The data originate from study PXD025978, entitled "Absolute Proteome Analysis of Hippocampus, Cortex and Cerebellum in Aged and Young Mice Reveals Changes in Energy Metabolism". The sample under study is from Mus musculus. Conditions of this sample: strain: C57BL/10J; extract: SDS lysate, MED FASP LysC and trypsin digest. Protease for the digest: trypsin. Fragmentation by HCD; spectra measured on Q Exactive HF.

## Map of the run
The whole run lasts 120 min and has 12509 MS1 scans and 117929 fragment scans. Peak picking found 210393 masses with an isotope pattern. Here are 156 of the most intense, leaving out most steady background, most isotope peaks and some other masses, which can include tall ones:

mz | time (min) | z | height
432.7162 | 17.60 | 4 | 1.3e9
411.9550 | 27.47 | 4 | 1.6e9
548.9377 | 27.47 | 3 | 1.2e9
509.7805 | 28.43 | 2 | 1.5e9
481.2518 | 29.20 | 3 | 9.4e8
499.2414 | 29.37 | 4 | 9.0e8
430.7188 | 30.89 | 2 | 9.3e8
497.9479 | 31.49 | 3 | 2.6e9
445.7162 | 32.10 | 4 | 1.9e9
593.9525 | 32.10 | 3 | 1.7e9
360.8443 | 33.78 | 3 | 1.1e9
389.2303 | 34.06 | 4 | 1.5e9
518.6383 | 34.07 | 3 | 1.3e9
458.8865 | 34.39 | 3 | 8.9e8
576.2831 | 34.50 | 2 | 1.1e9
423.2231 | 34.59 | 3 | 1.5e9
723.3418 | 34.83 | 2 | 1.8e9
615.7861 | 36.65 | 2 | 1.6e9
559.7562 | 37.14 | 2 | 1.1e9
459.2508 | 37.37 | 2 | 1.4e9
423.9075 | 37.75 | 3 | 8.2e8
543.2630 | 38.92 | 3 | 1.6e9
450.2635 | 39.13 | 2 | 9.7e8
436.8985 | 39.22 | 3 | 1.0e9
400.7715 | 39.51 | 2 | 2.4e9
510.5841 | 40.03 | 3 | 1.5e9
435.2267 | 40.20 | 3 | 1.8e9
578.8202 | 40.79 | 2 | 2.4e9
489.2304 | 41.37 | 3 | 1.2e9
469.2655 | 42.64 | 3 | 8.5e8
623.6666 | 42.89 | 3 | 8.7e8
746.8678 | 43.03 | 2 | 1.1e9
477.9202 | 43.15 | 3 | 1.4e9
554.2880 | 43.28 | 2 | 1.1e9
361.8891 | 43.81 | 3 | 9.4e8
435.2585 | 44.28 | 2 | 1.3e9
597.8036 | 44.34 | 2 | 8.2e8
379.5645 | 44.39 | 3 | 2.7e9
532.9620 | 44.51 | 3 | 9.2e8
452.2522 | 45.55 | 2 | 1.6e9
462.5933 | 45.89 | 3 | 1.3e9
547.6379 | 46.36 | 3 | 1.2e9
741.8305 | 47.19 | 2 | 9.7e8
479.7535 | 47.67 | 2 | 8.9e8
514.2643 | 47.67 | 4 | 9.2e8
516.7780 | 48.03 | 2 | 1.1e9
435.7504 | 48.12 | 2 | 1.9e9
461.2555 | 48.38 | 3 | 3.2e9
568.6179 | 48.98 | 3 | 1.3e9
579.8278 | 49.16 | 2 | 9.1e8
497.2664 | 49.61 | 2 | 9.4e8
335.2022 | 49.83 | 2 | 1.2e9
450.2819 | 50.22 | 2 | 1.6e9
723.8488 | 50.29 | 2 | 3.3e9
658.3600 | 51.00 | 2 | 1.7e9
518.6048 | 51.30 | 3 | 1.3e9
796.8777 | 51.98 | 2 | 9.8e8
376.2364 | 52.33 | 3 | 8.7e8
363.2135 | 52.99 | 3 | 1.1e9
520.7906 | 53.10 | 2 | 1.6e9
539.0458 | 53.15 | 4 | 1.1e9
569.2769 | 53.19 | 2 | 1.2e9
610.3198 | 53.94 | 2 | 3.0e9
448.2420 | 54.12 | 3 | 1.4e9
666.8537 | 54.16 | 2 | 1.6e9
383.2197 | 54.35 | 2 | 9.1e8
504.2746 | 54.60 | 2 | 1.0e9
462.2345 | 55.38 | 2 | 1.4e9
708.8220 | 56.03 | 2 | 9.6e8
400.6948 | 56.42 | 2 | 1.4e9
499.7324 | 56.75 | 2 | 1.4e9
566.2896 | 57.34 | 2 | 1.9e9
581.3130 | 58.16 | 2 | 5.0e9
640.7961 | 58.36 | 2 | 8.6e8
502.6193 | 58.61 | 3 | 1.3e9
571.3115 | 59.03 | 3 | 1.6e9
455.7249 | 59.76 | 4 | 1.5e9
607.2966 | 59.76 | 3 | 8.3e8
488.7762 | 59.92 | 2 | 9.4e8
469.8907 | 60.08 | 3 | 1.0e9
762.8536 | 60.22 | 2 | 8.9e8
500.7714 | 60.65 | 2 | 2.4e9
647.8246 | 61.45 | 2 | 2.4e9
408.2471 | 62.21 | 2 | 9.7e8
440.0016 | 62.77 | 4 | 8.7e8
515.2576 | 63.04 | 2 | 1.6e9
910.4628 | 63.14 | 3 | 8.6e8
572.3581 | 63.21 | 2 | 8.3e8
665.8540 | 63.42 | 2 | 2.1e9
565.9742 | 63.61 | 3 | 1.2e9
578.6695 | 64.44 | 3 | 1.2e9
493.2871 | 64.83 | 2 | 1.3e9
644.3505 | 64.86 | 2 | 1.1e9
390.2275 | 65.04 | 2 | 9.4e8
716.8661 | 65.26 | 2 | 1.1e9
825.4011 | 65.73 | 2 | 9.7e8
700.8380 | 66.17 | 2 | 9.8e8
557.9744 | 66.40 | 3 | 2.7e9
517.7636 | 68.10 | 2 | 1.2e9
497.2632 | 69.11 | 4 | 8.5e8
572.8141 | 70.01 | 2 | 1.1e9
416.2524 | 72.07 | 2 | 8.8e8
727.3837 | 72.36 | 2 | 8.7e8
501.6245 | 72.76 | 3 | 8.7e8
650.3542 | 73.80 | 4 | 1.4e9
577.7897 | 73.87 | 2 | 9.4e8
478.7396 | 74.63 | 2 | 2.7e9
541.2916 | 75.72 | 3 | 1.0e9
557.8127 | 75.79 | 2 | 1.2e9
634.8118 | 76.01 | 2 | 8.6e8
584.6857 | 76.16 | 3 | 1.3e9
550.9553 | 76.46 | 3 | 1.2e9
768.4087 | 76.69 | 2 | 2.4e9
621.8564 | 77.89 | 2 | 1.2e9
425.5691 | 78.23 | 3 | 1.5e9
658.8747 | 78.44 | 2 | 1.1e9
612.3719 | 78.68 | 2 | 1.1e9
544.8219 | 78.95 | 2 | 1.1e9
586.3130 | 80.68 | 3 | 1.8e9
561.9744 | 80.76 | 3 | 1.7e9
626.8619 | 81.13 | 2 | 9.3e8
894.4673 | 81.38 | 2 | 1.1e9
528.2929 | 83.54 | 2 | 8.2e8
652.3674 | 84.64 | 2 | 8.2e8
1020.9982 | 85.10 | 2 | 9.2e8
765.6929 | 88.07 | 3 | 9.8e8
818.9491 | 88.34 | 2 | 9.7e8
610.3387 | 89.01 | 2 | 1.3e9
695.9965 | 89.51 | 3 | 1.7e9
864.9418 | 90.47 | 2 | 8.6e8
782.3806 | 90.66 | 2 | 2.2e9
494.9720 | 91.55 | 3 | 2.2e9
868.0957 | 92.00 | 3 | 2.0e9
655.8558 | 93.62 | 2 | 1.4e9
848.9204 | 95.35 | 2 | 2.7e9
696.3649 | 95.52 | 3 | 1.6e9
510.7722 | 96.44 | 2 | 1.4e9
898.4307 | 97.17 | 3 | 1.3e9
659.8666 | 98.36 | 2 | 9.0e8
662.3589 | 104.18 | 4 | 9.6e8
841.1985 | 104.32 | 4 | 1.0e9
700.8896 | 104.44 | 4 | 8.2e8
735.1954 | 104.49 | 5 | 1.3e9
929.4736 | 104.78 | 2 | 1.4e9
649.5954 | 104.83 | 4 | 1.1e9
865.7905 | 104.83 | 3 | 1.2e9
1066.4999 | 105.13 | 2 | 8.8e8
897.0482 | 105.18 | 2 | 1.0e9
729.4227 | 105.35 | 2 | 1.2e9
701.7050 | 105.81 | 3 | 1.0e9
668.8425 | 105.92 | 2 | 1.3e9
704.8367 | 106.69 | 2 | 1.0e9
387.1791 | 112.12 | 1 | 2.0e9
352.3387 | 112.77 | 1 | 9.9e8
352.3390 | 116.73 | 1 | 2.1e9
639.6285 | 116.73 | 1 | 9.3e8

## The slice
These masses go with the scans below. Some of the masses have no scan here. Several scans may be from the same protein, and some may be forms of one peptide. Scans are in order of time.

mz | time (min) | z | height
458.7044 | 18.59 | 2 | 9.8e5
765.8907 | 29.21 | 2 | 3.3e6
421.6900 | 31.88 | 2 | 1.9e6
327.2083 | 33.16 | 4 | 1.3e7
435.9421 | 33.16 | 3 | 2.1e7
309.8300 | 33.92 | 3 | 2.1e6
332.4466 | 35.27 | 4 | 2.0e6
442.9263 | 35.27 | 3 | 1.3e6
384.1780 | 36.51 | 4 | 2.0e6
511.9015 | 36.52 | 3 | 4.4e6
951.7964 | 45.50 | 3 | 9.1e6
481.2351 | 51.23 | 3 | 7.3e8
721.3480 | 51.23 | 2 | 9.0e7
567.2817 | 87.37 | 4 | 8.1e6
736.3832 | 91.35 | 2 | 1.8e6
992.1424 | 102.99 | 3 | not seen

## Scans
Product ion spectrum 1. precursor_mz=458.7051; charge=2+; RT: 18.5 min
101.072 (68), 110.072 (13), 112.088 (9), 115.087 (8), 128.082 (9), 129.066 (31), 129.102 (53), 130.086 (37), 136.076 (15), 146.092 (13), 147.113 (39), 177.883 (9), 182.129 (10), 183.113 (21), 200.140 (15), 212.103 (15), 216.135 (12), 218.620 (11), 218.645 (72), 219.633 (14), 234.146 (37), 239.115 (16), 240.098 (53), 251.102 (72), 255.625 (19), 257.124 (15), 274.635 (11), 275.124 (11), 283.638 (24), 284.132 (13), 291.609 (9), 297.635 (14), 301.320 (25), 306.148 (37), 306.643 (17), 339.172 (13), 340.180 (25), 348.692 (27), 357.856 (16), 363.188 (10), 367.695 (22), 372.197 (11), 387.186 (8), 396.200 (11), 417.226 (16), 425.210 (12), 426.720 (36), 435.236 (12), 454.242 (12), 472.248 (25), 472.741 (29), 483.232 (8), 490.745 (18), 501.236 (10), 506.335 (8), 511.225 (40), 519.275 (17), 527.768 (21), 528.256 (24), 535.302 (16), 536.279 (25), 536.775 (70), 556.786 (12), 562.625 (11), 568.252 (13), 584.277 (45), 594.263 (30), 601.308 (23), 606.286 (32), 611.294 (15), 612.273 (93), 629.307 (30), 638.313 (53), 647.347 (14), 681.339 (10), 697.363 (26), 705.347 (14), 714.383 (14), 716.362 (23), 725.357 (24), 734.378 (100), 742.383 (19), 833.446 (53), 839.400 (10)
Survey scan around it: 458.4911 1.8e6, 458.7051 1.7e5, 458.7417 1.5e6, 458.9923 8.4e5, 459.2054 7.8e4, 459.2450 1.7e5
Possible peptides: unidentified
A peptide near this m/z would explain some peaks: QQRDTIQQVSQRESK (4+), giving y1 147.113, y2 234.146, b2 257.124, y3 363.188, b4 528.256, y5 647.347, y6 734.378, b6 742.383, y7 833.446

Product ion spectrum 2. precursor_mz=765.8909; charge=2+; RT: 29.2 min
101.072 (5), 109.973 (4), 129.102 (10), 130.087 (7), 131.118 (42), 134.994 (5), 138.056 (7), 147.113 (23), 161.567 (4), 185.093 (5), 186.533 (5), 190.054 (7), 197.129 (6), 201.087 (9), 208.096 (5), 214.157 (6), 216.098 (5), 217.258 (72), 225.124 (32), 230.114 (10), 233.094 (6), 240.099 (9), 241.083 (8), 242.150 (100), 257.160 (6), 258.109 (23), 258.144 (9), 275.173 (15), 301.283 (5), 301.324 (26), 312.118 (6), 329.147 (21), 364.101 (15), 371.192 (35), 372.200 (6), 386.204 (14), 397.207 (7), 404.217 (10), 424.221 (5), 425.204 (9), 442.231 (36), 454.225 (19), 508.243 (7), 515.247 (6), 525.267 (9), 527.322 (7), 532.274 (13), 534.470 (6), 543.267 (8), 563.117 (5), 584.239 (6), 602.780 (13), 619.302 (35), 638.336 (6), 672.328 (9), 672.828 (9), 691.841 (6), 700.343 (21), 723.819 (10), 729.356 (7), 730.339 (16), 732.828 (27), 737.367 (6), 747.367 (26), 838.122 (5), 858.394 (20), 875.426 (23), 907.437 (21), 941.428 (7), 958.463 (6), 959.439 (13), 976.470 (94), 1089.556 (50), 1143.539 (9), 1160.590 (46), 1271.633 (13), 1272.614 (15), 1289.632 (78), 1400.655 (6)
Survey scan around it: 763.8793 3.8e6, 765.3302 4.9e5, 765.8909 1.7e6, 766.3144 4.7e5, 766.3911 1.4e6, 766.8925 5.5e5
Possible peptides:
* IQEALTQQSQEQK | confident, 99%
Protein: Coiled-coil domain containing 91 (Ccdc91, Q0P6I6)
Fragment assignments:
imm Q	101.072
y1-18	129.102
y1-17	130.087
y1	147.113
internal EA	201.087
a2	214.157
internal QS	216.098
b2-17	225.124
internal TQ	230.114
internal QE-18	240.099
b2	242.150
y2-18	257.160
internal QE	258.109
y2-17	258.144
y2	275.173
internal QEA	329.147
b3	371.192
y3-18	386.204
y3	404.217
b4-18	424.221
b4-17	425.204
b4	442.231
y4-17	515.247
y4	532.274
y5	619.302
y12-18^2+	700.343
y6-18	729.356
y6-17	730.339
y6	747.367
y7-17	858.394
y7	875.426
y8-18	958.463
y8-17	959.439
y8	976.470
y9	1089.556
y10	1160.590
y11-18	1271.633
y11-17	1272.614
y11	1289.632
y12-17	1400.655

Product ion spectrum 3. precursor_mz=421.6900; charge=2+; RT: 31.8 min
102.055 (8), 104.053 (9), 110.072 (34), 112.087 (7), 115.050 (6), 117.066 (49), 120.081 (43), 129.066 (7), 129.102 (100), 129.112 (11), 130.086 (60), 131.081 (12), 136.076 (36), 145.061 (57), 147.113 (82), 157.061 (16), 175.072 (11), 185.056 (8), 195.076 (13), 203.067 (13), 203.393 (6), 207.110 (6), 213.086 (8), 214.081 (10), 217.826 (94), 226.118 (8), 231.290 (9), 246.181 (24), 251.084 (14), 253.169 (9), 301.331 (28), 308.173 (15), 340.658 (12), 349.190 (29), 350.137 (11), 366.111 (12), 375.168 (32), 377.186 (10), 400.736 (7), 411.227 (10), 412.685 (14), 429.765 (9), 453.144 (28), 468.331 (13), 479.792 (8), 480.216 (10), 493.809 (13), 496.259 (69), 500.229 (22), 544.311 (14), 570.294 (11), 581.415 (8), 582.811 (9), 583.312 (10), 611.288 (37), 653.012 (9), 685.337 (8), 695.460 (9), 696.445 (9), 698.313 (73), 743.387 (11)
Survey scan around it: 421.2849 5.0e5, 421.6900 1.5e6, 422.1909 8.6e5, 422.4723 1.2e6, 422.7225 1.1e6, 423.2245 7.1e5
Possible peptides:
* GSSDFCVK | confident, 99%
Protein: Putative adenosylhomocysteinase 3 (Ahcyl2, Q68FL4)
Fragment assignments:
a2	117.066
imm F	120.081
y1-18	129.102
y1-17	130.086
b2	145.061
y1	147.113
internal SS-18	157.061
internal SS	175.072
internal SD-18	185.056
internal SD	203.067
b3-18	214.081
y2	246.181
internal FC	251.084
y6-18^2+	340.658
y3	349.190
internal SDF	350.137
internal DFC	366.111
prec-18^2+	412.685
internal SDFC	453.144
y4	496.259
y5	611.288
y6	698.313

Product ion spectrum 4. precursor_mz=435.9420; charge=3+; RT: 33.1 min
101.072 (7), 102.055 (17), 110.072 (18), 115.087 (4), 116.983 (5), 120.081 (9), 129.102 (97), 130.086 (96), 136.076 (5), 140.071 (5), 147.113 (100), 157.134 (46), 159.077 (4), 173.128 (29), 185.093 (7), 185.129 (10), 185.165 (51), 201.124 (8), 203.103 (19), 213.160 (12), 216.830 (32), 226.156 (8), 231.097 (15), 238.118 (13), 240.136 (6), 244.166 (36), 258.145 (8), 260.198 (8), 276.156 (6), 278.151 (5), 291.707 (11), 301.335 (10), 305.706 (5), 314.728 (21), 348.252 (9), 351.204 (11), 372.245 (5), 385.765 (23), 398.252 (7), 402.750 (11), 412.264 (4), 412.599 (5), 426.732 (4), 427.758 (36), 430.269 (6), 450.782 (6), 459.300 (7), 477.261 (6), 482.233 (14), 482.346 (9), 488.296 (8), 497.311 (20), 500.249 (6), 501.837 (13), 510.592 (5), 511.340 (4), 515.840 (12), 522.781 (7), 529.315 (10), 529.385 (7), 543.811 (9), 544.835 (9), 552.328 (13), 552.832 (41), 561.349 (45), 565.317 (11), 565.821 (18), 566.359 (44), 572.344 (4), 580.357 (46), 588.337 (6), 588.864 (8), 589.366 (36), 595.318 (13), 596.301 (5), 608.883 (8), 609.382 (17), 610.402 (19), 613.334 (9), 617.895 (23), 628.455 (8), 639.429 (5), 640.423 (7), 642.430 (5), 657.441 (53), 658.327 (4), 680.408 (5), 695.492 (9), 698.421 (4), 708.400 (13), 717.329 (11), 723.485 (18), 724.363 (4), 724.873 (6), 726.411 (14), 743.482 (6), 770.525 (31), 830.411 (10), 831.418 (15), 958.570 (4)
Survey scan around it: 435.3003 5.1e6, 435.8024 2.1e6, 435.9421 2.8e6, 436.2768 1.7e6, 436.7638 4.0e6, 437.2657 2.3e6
Possible peptides:
* ALGRLHRLLEK | confident, 99%
Protein: Vesicular glutamate transporter 1 (Slc17a7, Q3TXX4)
Fragment assignments:
imm E	102.055
imm H	110.072
y1-18	129.102
y1-17	130.086
y1	147.113
a2	157.134
b2	185.129
y2-18	258.145
y2	276.156
b4	398.252
b7^2+	402.750
y10^3+	412.264
y10^3+ 13C	412.599
prec-17^3+	430.269
b8-17^2+	450.782
b8^2+	459.300
b5	511.340
b9^2+	515.840
y9-17^2+	552.832
y9^2+	561.349
b10^2+	580.357
y10-18^2+	608.883
y10-17^2+	609.382
y10^2+	617.895
y5-18	640.423

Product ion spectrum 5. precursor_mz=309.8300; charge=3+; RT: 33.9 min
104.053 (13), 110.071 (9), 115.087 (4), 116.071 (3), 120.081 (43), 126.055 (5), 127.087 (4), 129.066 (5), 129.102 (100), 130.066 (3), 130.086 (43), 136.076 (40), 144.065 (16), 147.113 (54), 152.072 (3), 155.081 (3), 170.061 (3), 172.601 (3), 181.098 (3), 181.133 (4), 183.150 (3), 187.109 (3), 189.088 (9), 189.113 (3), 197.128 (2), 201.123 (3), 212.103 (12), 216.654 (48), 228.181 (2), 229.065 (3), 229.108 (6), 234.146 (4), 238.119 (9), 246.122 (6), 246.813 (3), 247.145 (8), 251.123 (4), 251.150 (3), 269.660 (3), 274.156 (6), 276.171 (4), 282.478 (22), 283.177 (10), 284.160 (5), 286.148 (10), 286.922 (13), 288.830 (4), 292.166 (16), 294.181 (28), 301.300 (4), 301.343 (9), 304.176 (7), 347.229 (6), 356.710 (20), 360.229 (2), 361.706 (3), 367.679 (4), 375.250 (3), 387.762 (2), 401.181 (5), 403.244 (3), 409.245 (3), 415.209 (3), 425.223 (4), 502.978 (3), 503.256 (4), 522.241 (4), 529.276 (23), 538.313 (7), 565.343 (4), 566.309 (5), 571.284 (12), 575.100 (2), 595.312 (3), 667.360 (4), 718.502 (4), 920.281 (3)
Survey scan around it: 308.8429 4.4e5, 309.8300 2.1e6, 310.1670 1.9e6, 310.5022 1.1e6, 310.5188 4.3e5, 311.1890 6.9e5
Possible peptides:
* KYPNMFK | probable, 90%
Protein: Putative adenosylhomocysteinase 3 (Ahcyl2, Q68FL4)
Fragment assignments:
imm M	104.053
imm F	120.081
y1-18	129.102
y1-17	130.086
imm Y	136.076
y1	147.113
b2-18	274.156
y2-18	276.171
b2	292.166
y2	294.181
y3	425.223
b4	503.256
y4-17	522.241

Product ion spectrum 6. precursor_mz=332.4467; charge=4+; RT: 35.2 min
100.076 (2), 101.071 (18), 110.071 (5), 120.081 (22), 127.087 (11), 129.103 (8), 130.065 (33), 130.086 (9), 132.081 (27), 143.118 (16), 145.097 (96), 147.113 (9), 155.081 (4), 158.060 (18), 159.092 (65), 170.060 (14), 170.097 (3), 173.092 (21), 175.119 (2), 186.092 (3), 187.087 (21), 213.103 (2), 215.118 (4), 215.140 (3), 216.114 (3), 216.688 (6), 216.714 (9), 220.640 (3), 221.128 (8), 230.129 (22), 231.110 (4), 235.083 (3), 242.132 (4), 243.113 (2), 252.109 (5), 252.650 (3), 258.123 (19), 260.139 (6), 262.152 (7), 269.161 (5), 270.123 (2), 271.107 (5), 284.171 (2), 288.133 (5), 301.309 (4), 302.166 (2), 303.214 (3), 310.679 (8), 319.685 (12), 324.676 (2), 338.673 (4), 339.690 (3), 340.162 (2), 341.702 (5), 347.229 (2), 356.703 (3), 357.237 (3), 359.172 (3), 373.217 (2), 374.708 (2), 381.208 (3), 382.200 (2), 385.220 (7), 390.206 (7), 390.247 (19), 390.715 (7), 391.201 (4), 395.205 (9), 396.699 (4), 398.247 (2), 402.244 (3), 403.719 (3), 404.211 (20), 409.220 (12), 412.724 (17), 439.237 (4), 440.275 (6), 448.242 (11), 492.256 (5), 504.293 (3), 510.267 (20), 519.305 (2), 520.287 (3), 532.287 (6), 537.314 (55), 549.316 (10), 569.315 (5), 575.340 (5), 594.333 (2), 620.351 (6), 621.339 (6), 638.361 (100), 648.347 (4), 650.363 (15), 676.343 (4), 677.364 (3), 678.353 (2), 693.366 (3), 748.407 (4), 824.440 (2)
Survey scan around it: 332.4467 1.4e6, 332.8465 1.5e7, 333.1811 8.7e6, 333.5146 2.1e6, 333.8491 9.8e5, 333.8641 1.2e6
Possible peptides:
* LRDFLLEHRK | probable, 90%
Protein: Syntaxin-18 (Stx18, Q8VDS8)
Fragment assignments:
imm H	110.071
imm F	120.081
b2-17^2+	127.087
y1-18	129.103
y1-17	130.086
y1	147.113
y3^2+	220.640
y2	303.214
y5^2+	341.702
b3	385.220
y6^2+	398.247
y3	440.275
a4	504.293
y8-18^2+	520.287
b4	532.287
y4	569.315
Probable co-eluting peptide: TAWTFSRK (3+), giving b2 173.092, b3 359.172, y3 390.247, y4 537.314, y5 638.361, y6 824.440

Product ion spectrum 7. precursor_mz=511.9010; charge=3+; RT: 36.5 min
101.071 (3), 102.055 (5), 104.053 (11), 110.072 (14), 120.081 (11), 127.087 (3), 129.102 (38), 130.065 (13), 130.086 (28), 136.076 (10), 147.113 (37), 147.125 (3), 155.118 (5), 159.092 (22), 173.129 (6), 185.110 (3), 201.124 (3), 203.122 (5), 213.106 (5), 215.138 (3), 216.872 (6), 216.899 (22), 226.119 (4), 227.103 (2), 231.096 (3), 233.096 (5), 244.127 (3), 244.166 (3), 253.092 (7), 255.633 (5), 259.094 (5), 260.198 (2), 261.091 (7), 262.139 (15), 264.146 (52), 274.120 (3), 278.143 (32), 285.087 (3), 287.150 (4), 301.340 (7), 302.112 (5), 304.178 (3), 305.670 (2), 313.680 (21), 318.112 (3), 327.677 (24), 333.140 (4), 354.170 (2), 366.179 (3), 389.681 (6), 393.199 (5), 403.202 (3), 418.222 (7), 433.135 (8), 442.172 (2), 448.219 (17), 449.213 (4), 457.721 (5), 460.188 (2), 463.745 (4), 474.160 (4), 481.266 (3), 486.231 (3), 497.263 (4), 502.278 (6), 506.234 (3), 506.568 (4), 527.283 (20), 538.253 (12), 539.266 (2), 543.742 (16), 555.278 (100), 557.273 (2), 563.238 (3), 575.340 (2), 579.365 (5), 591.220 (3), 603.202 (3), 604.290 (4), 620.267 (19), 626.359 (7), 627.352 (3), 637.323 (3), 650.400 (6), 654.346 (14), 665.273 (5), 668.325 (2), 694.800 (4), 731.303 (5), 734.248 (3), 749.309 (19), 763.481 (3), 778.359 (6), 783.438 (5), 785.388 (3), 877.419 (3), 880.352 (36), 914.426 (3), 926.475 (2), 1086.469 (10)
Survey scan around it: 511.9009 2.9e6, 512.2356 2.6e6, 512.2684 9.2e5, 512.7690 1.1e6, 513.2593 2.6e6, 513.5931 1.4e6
Possible peptides:
* FRNHVMEGDWDK | confident, 99%
Protein: WD repeat-containing protein 26 (Wdr26, Q8C6G8)
Fragment assignments:
imm E	102.055
imm M	104.053
imm H	110.072
imm F	120.081
y1-18	129.102
y1-17	130.086
y1	147.113
imm W	159.092
internal ME-28	233.096
y2-18	244.127
internal ME	261.091
y2	262.139
internal DW-28	274.120
b4^2+	278.143
b2-17	287.150
internal DW	302.112
b2	304.178
internal MEG	318.112
b5^2+	327.677
b6^2+	393.199
b3	418.222
internal MEGD	433.135
y3	448.219
b7^2+	457.721
internal GDWD	474.160
b8^2+	486.231
a4	527.283
b4-17	538.253
b9^2+	543.742
b4	555.278
y5	620.267
b5-17	637.323
b5	654.346
y6-18	731.303
y6	749.309
b6	785.388
y7	880.352
b7	914.426
b9	1086.469

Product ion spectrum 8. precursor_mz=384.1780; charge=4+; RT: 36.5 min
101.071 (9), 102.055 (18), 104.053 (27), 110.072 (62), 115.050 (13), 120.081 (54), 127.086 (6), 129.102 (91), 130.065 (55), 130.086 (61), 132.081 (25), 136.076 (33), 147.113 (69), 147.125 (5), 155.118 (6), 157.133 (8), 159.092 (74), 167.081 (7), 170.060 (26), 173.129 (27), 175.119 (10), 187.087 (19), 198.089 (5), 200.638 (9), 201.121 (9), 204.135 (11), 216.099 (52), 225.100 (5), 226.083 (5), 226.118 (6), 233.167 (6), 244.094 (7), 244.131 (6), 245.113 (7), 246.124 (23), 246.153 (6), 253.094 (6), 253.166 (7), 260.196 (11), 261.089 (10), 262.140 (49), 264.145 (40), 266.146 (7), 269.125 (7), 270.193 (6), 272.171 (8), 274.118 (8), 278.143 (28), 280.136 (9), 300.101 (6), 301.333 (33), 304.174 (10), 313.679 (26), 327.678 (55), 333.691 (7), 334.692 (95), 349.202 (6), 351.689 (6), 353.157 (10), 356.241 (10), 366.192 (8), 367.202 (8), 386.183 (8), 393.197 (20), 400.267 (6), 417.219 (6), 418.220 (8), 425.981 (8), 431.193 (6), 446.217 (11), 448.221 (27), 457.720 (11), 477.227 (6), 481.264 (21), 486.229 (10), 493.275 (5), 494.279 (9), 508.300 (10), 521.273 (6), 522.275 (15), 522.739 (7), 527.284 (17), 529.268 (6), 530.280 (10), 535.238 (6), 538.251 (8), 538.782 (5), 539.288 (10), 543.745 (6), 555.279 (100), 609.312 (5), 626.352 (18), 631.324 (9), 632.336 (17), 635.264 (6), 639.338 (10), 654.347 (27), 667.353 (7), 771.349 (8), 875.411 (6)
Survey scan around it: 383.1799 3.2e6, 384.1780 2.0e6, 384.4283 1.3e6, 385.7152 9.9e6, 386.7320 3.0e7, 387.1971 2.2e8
The same neutral mass as scan 7, in a different charge state and at about the same time. Shared peaks include scan 7's b5^2+, b6^2+, b7^2+, b8^2+, b9^2+, y1, y2 and y3.
Possible peptides:
* FRNHVMEGDWDK | confident, 99%
Protein: WD repeat-containing protein 26 (Wdr26, Q8C6G8)
Fragment assignments:
imm E	102.055
imm M	104.053
imm H	110.072
imm F	120.081
y1-18	129.102
y1-17	130.086
y1	147.113
imm W	159.092
y3-17^2+	216.099
y2-18	244.131
y2-17	245.113
internal ME	261.089
y2	262.140
b4^2+	278.143
b2	304.174
b5^2+	327.678
b6^2+	393.197
b3	418.220
y3-17	431.193
y3	448.221
b7^2+	457.720
b8-18^2+	477.227
b8^2+	486.229
a4	527.284
b4-17	538.251
b9^2+	543.745
b4	555.279
a5	626.352
b5	654.347

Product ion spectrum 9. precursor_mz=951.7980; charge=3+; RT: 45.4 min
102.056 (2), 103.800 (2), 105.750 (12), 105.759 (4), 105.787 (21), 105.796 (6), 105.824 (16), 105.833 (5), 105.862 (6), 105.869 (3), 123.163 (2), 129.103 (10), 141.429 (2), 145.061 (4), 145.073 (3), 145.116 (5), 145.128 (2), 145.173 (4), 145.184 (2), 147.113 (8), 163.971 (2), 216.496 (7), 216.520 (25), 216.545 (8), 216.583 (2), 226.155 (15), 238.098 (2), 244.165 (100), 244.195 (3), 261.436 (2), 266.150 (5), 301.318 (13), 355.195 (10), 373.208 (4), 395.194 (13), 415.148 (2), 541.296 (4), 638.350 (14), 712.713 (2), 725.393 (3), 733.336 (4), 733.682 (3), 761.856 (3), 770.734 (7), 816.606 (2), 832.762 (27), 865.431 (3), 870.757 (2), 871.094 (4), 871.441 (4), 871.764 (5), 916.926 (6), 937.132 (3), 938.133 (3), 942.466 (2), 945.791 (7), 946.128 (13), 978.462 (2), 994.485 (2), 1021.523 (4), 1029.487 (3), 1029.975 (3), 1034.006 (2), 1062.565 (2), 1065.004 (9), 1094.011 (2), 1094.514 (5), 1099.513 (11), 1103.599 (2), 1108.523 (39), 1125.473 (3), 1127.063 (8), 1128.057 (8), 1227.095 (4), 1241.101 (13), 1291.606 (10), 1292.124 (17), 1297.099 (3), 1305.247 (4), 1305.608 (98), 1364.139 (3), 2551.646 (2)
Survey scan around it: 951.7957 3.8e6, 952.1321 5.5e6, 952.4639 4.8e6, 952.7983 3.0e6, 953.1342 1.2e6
Possible peptides: unassigned

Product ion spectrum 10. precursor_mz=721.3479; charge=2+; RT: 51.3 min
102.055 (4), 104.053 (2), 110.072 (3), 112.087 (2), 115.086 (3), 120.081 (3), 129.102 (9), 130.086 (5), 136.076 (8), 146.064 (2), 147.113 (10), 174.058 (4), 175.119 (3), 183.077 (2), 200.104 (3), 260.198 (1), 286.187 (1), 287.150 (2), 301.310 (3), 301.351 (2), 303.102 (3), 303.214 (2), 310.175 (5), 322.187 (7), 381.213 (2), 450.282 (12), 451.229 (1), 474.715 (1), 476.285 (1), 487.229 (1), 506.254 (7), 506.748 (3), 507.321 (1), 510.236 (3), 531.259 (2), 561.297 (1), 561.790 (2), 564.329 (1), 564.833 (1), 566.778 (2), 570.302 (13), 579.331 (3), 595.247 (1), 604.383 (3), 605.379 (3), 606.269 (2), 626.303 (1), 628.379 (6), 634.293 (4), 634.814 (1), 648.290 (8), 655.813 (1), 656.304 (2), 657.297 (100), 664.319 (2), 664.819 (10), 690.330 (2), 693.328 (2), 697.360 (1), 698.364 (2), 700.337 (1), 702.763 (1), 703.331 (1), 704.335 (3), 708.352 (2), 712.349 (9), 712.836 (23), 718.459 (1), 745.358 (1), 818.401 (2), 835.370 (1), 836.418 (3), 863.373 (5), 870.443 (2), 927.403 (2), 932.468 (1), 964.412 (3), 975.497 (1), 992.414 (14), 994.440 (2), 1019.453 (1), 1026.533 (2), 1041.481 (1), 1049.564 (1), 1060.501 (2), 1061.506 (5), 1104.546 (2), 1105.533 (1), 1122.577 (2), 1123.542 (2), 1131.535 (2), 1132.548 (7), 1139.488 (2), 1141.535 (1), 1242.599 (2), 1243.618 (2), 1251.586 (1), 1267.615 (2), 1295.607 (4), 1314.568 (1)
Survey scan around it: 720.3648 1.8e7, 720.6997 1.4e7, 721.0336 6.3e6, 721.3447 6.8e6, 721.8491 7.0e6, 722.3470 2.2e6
Possible peptides:
* (ac)-MEFRQEEFRK | confident, 99%
Protein: Vesicular glutamate transporter 1 (Slc17a7, Q3TXX4)
Fragment assignments:
imm E	102.055
imm M	104.053
imm R-17	112.087
imm F	120.081
y1-18	129.102
y1-17	130.086
a1	146.064
y1	147.113
b1	174.058
y2-17	286.187
b2	303.102
y2	303.214
y3	450.282
y8-18^2+	561.297
y8-17^2+	561.790
y8^2+	570.302
y4	579.331
b4	606.269
y9-17^2+	626.303
y9^2+	634.814
b9^2+	648.290
prec-18^2+	712.349
prec-17^2+	712.836
y6-18	818.401
y6	836.418
b6	863.373
y7-17	975.497
b7	992.414
y8-17	1122.577
b8	1139.488
b9	1295.607

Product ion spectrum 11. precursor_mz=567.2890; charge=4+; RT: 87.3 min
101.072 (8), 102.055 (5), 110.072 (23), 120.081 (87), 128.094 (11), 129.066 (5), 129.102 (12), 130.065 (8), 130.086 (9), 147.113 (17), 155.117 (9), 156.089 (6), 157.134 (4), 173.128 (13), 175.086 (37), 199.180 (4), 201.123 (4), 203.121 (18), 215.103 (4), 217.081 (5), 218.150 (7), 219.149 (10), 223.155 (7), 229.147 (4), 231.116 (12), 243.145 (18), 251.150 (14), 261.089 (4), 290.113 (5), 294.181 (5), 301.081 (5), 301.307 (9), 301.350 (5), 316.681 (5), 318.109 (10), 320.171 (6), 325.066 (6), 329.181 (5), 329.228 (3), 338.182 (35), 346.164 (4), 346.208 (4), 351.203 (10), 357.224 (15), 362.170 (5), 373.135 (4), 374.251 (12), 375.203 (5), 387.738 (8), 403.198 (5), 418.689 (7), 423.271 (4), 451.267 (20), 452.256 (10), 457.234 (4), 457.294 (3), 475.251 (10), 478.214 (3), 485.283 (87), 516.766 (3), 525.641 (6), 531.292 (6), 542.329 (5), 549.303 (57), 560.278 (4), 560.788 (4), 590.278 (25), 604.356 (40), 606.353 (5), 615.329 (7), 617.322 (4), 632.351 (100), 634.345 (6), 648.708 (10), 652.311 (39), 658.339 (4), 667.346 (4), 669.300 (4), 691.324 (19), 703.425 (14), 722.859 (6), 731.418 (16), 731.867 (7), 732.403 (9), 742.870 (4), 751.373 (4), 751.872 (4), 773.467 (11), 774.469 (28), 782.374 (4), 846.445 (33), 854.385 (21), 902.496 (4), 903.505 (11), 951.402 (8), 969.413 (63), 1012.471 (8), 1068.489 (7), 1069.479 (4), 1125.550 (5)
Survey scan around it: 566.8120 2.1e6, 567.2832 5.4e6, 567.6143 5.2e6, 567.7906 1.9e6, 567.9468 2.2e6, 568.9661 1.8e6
Possible peptides:
* SLHLPTFDAHLTELTDEQAK | confident, 99%
Protein: Putative adenosylhomocysteinase 3 (Ahcyl2, Q68FL4)
Fragment assignments:
imm Q	101.072
imm E	102.055
imm H	110.072
imm F	120.081
y1-18	129.102
y1-17	130.086
y1	147.113
a2	173.128
b2	201.123
y2	218.150
b3-18	320.171
y3-17	329.181
b3	338.182
y6^2+	346.164
y3	346.208
internal DEQ	373.135
a4	423.271
b4	451.267
y4	475.251
b10^2+	560.278
y5	590.278
b12-18^2+	658.339
b12^2+	667.346
internal PTFDAH	669.300
y6	691.324
b13-18^2+	722.859
b13^2+	731.867

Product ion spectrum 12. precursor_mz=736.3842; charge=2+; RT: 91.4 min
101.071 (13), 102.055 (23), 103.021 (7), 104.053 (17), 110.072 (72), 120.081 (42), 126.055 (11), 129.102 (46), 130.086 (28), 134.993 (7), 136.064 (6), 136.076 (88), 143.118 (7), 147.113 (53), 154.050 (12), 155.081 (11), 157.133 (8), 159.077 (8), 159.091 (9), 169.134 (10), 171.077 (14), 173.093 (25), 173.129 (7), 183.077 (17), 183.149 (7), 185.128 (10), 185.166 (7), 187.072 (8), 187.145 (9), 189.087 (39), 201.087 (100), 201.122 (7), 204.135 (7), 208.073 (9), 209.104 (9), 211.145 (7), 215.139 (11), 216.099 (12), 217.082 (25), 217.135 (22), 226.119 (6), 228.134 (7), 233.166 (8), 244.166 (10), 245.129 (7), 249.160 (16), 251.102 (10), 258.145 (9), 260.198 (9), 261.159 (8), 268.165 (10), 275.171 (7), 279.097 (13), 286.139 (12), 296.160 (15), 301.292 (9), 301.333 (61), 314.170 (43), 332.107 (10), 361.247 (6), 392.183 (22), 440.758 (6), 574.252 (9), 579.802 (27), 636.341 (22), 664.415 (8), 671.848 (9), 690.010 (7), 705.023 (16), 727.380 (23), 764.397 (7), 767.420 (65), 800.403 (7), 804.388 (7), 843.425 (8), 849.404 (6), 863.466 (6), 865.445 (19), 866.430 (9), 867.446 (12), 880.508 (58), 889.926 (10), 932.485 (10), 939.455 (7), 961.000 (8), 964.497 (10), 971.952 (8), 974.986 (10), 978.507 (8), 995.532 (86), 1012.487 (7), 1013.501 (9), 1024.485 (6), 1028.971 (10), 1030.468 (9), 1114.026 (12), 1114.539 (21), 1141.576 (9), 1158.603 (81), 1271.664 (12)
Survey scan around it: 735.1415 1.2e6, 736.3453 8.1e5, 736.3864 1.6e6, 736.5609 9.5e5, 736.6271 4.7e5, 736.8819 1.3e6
Possible peptides: none found

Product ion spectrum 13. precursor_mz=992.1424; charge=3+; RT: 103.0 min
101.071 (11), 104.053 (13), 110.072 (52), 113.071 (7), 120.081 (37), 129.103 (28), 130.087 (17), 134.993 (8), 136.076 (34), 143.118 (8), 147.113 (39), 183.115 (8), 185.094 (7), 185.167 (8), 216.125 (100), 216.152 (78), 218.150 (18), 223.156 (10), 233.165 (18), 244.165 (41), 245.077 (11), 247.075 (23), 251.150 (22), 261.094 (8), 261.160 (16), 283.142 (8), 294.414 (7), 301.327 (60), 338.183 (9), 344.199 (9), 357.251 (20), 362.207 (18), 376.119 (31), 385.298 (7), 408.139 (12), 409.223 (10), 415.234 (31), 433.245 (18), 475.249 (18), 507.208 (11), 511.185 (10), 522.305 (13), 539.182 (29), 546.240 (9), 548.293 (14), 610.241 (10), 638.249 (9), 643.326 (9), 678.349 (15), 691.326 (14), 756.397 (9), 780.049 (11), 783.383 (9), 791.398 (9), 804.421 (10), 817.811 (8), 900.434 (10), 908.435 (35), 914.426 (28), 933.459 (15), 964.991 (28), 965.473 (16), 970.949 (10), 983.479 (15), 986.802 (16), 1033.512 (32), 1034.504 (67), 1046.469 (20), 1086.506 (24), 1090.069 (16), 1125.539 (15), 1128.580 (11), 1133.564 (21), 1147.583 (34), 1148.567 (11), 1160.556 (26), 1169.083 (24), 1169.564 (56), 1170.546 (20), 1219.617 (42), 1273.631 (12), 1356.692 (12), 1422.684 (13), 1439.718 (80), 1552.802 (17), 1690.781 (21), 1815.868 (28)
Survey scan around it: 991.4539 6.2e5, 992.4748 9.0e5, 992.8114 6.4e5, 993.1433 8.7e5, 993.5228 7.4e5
Relative to scan 11, this peptide measures about 708.28 Da heavier. Recurring here: that scan's y1, y2, y4 and y6. Shifted by that mass, divided by the ion's charge: that scan's b3 to 1046.469 (b9 here), b10^2+ to 914.426 (b16^2+ here).
Possible peptides:
* MDEYVASLHLPTFDAHLTELTDEQAK | confident, 99%
Protein: Putative adenosylhomocysteinase 3 (Ahcyl2, Q68FL4)
Fragment assignments:
imm Q	101.071
imm M	104.053
imm H	110.072
imm F	120.081
y1-18	129.103
y1-17	130.087
imm Y	136.076
y1	147.113
y2	218.150
internal LH-28	223.156
internal DE	245.077
b2	247.075
internal LH	251.150
internal SLH	338.183
b3	376.119
internal DEY	408.139
internal ASLH	409.223
y4	475.249
internal DEYV	507.208
a4	511.185
b4	539.182
b5	638.249
y12^2+	678.349
y6	691.326
y7	804.421
y16^2+	908.435
b16^2+	914.426
y8	933.459
y17^2+	964.991
b17^2+	970.949
y18^2+	1033.512
y9	1034.504
b9	1046.469
y19^2+	1090.069
y20^2+	1133.564
y10	1147.583
y21-17^2+	1160.556
y21^2+	1169.083
b15	1690.781
y16	1815.868

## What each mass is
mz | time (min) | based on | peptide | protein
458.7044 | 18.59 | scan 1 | unlabelled | -
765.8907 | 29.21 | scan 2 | IQEALTQQSQEQK | Ccdc91
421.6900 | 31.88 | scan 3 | GSSDFCVK | Ahcyl2
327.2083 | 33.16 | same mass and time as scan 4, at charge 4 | ALGRLHRLLEK | Slc17a7
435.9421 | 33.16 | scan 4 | ALGRLHRLLEK | Slc17a7
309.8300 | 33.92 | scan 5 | KYPNMFK | Ahcyl2
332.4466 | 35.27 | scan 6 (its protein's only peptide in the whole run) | LRDFLLEHRK | Stx18 (rests on one peptide)
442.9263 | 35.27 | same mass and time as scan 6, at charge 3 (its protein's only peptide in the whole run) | LRDFLLEHRK | Stx18 (rests on one peptide)
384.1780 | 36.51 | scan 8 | FRNHVMEGDWDK | Wdr26
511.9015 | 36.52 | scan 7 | FRNHVMEGDWDK | Wdr26
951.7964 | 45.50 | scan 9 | unlabelled | -
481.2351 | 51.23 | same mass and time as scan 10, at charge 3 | (ac)-MEFRQEEFRK | Slc17a7
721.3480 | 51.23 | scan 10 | (ac)-MEFRQEEFRK | Slc17a7
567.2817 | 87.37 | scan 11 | SLHLPTFDAHLTELTDEQAK | Ahcyl2
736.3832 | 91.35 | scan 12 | unlabelled | -
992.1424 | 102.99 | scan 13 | MDEYVASLHLPTFDAHLTELTDEQAK | Ahcyl2

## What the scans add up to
- Scans 3, 5, 11 and 13: 4 peptides of Putative adenosylhomocysteinase 3 (Ahcyl2, Q68FL4). These scans cover residues 184-191, 323-329 and 571-596 of its 613 residues.
- Scans 4 and 10: 2 peptides of Vesicular glutamate transporter 1 (Slc17a7, Q3TXX4). These scans cover residues 1-10 and 15-25 of its 560 residues.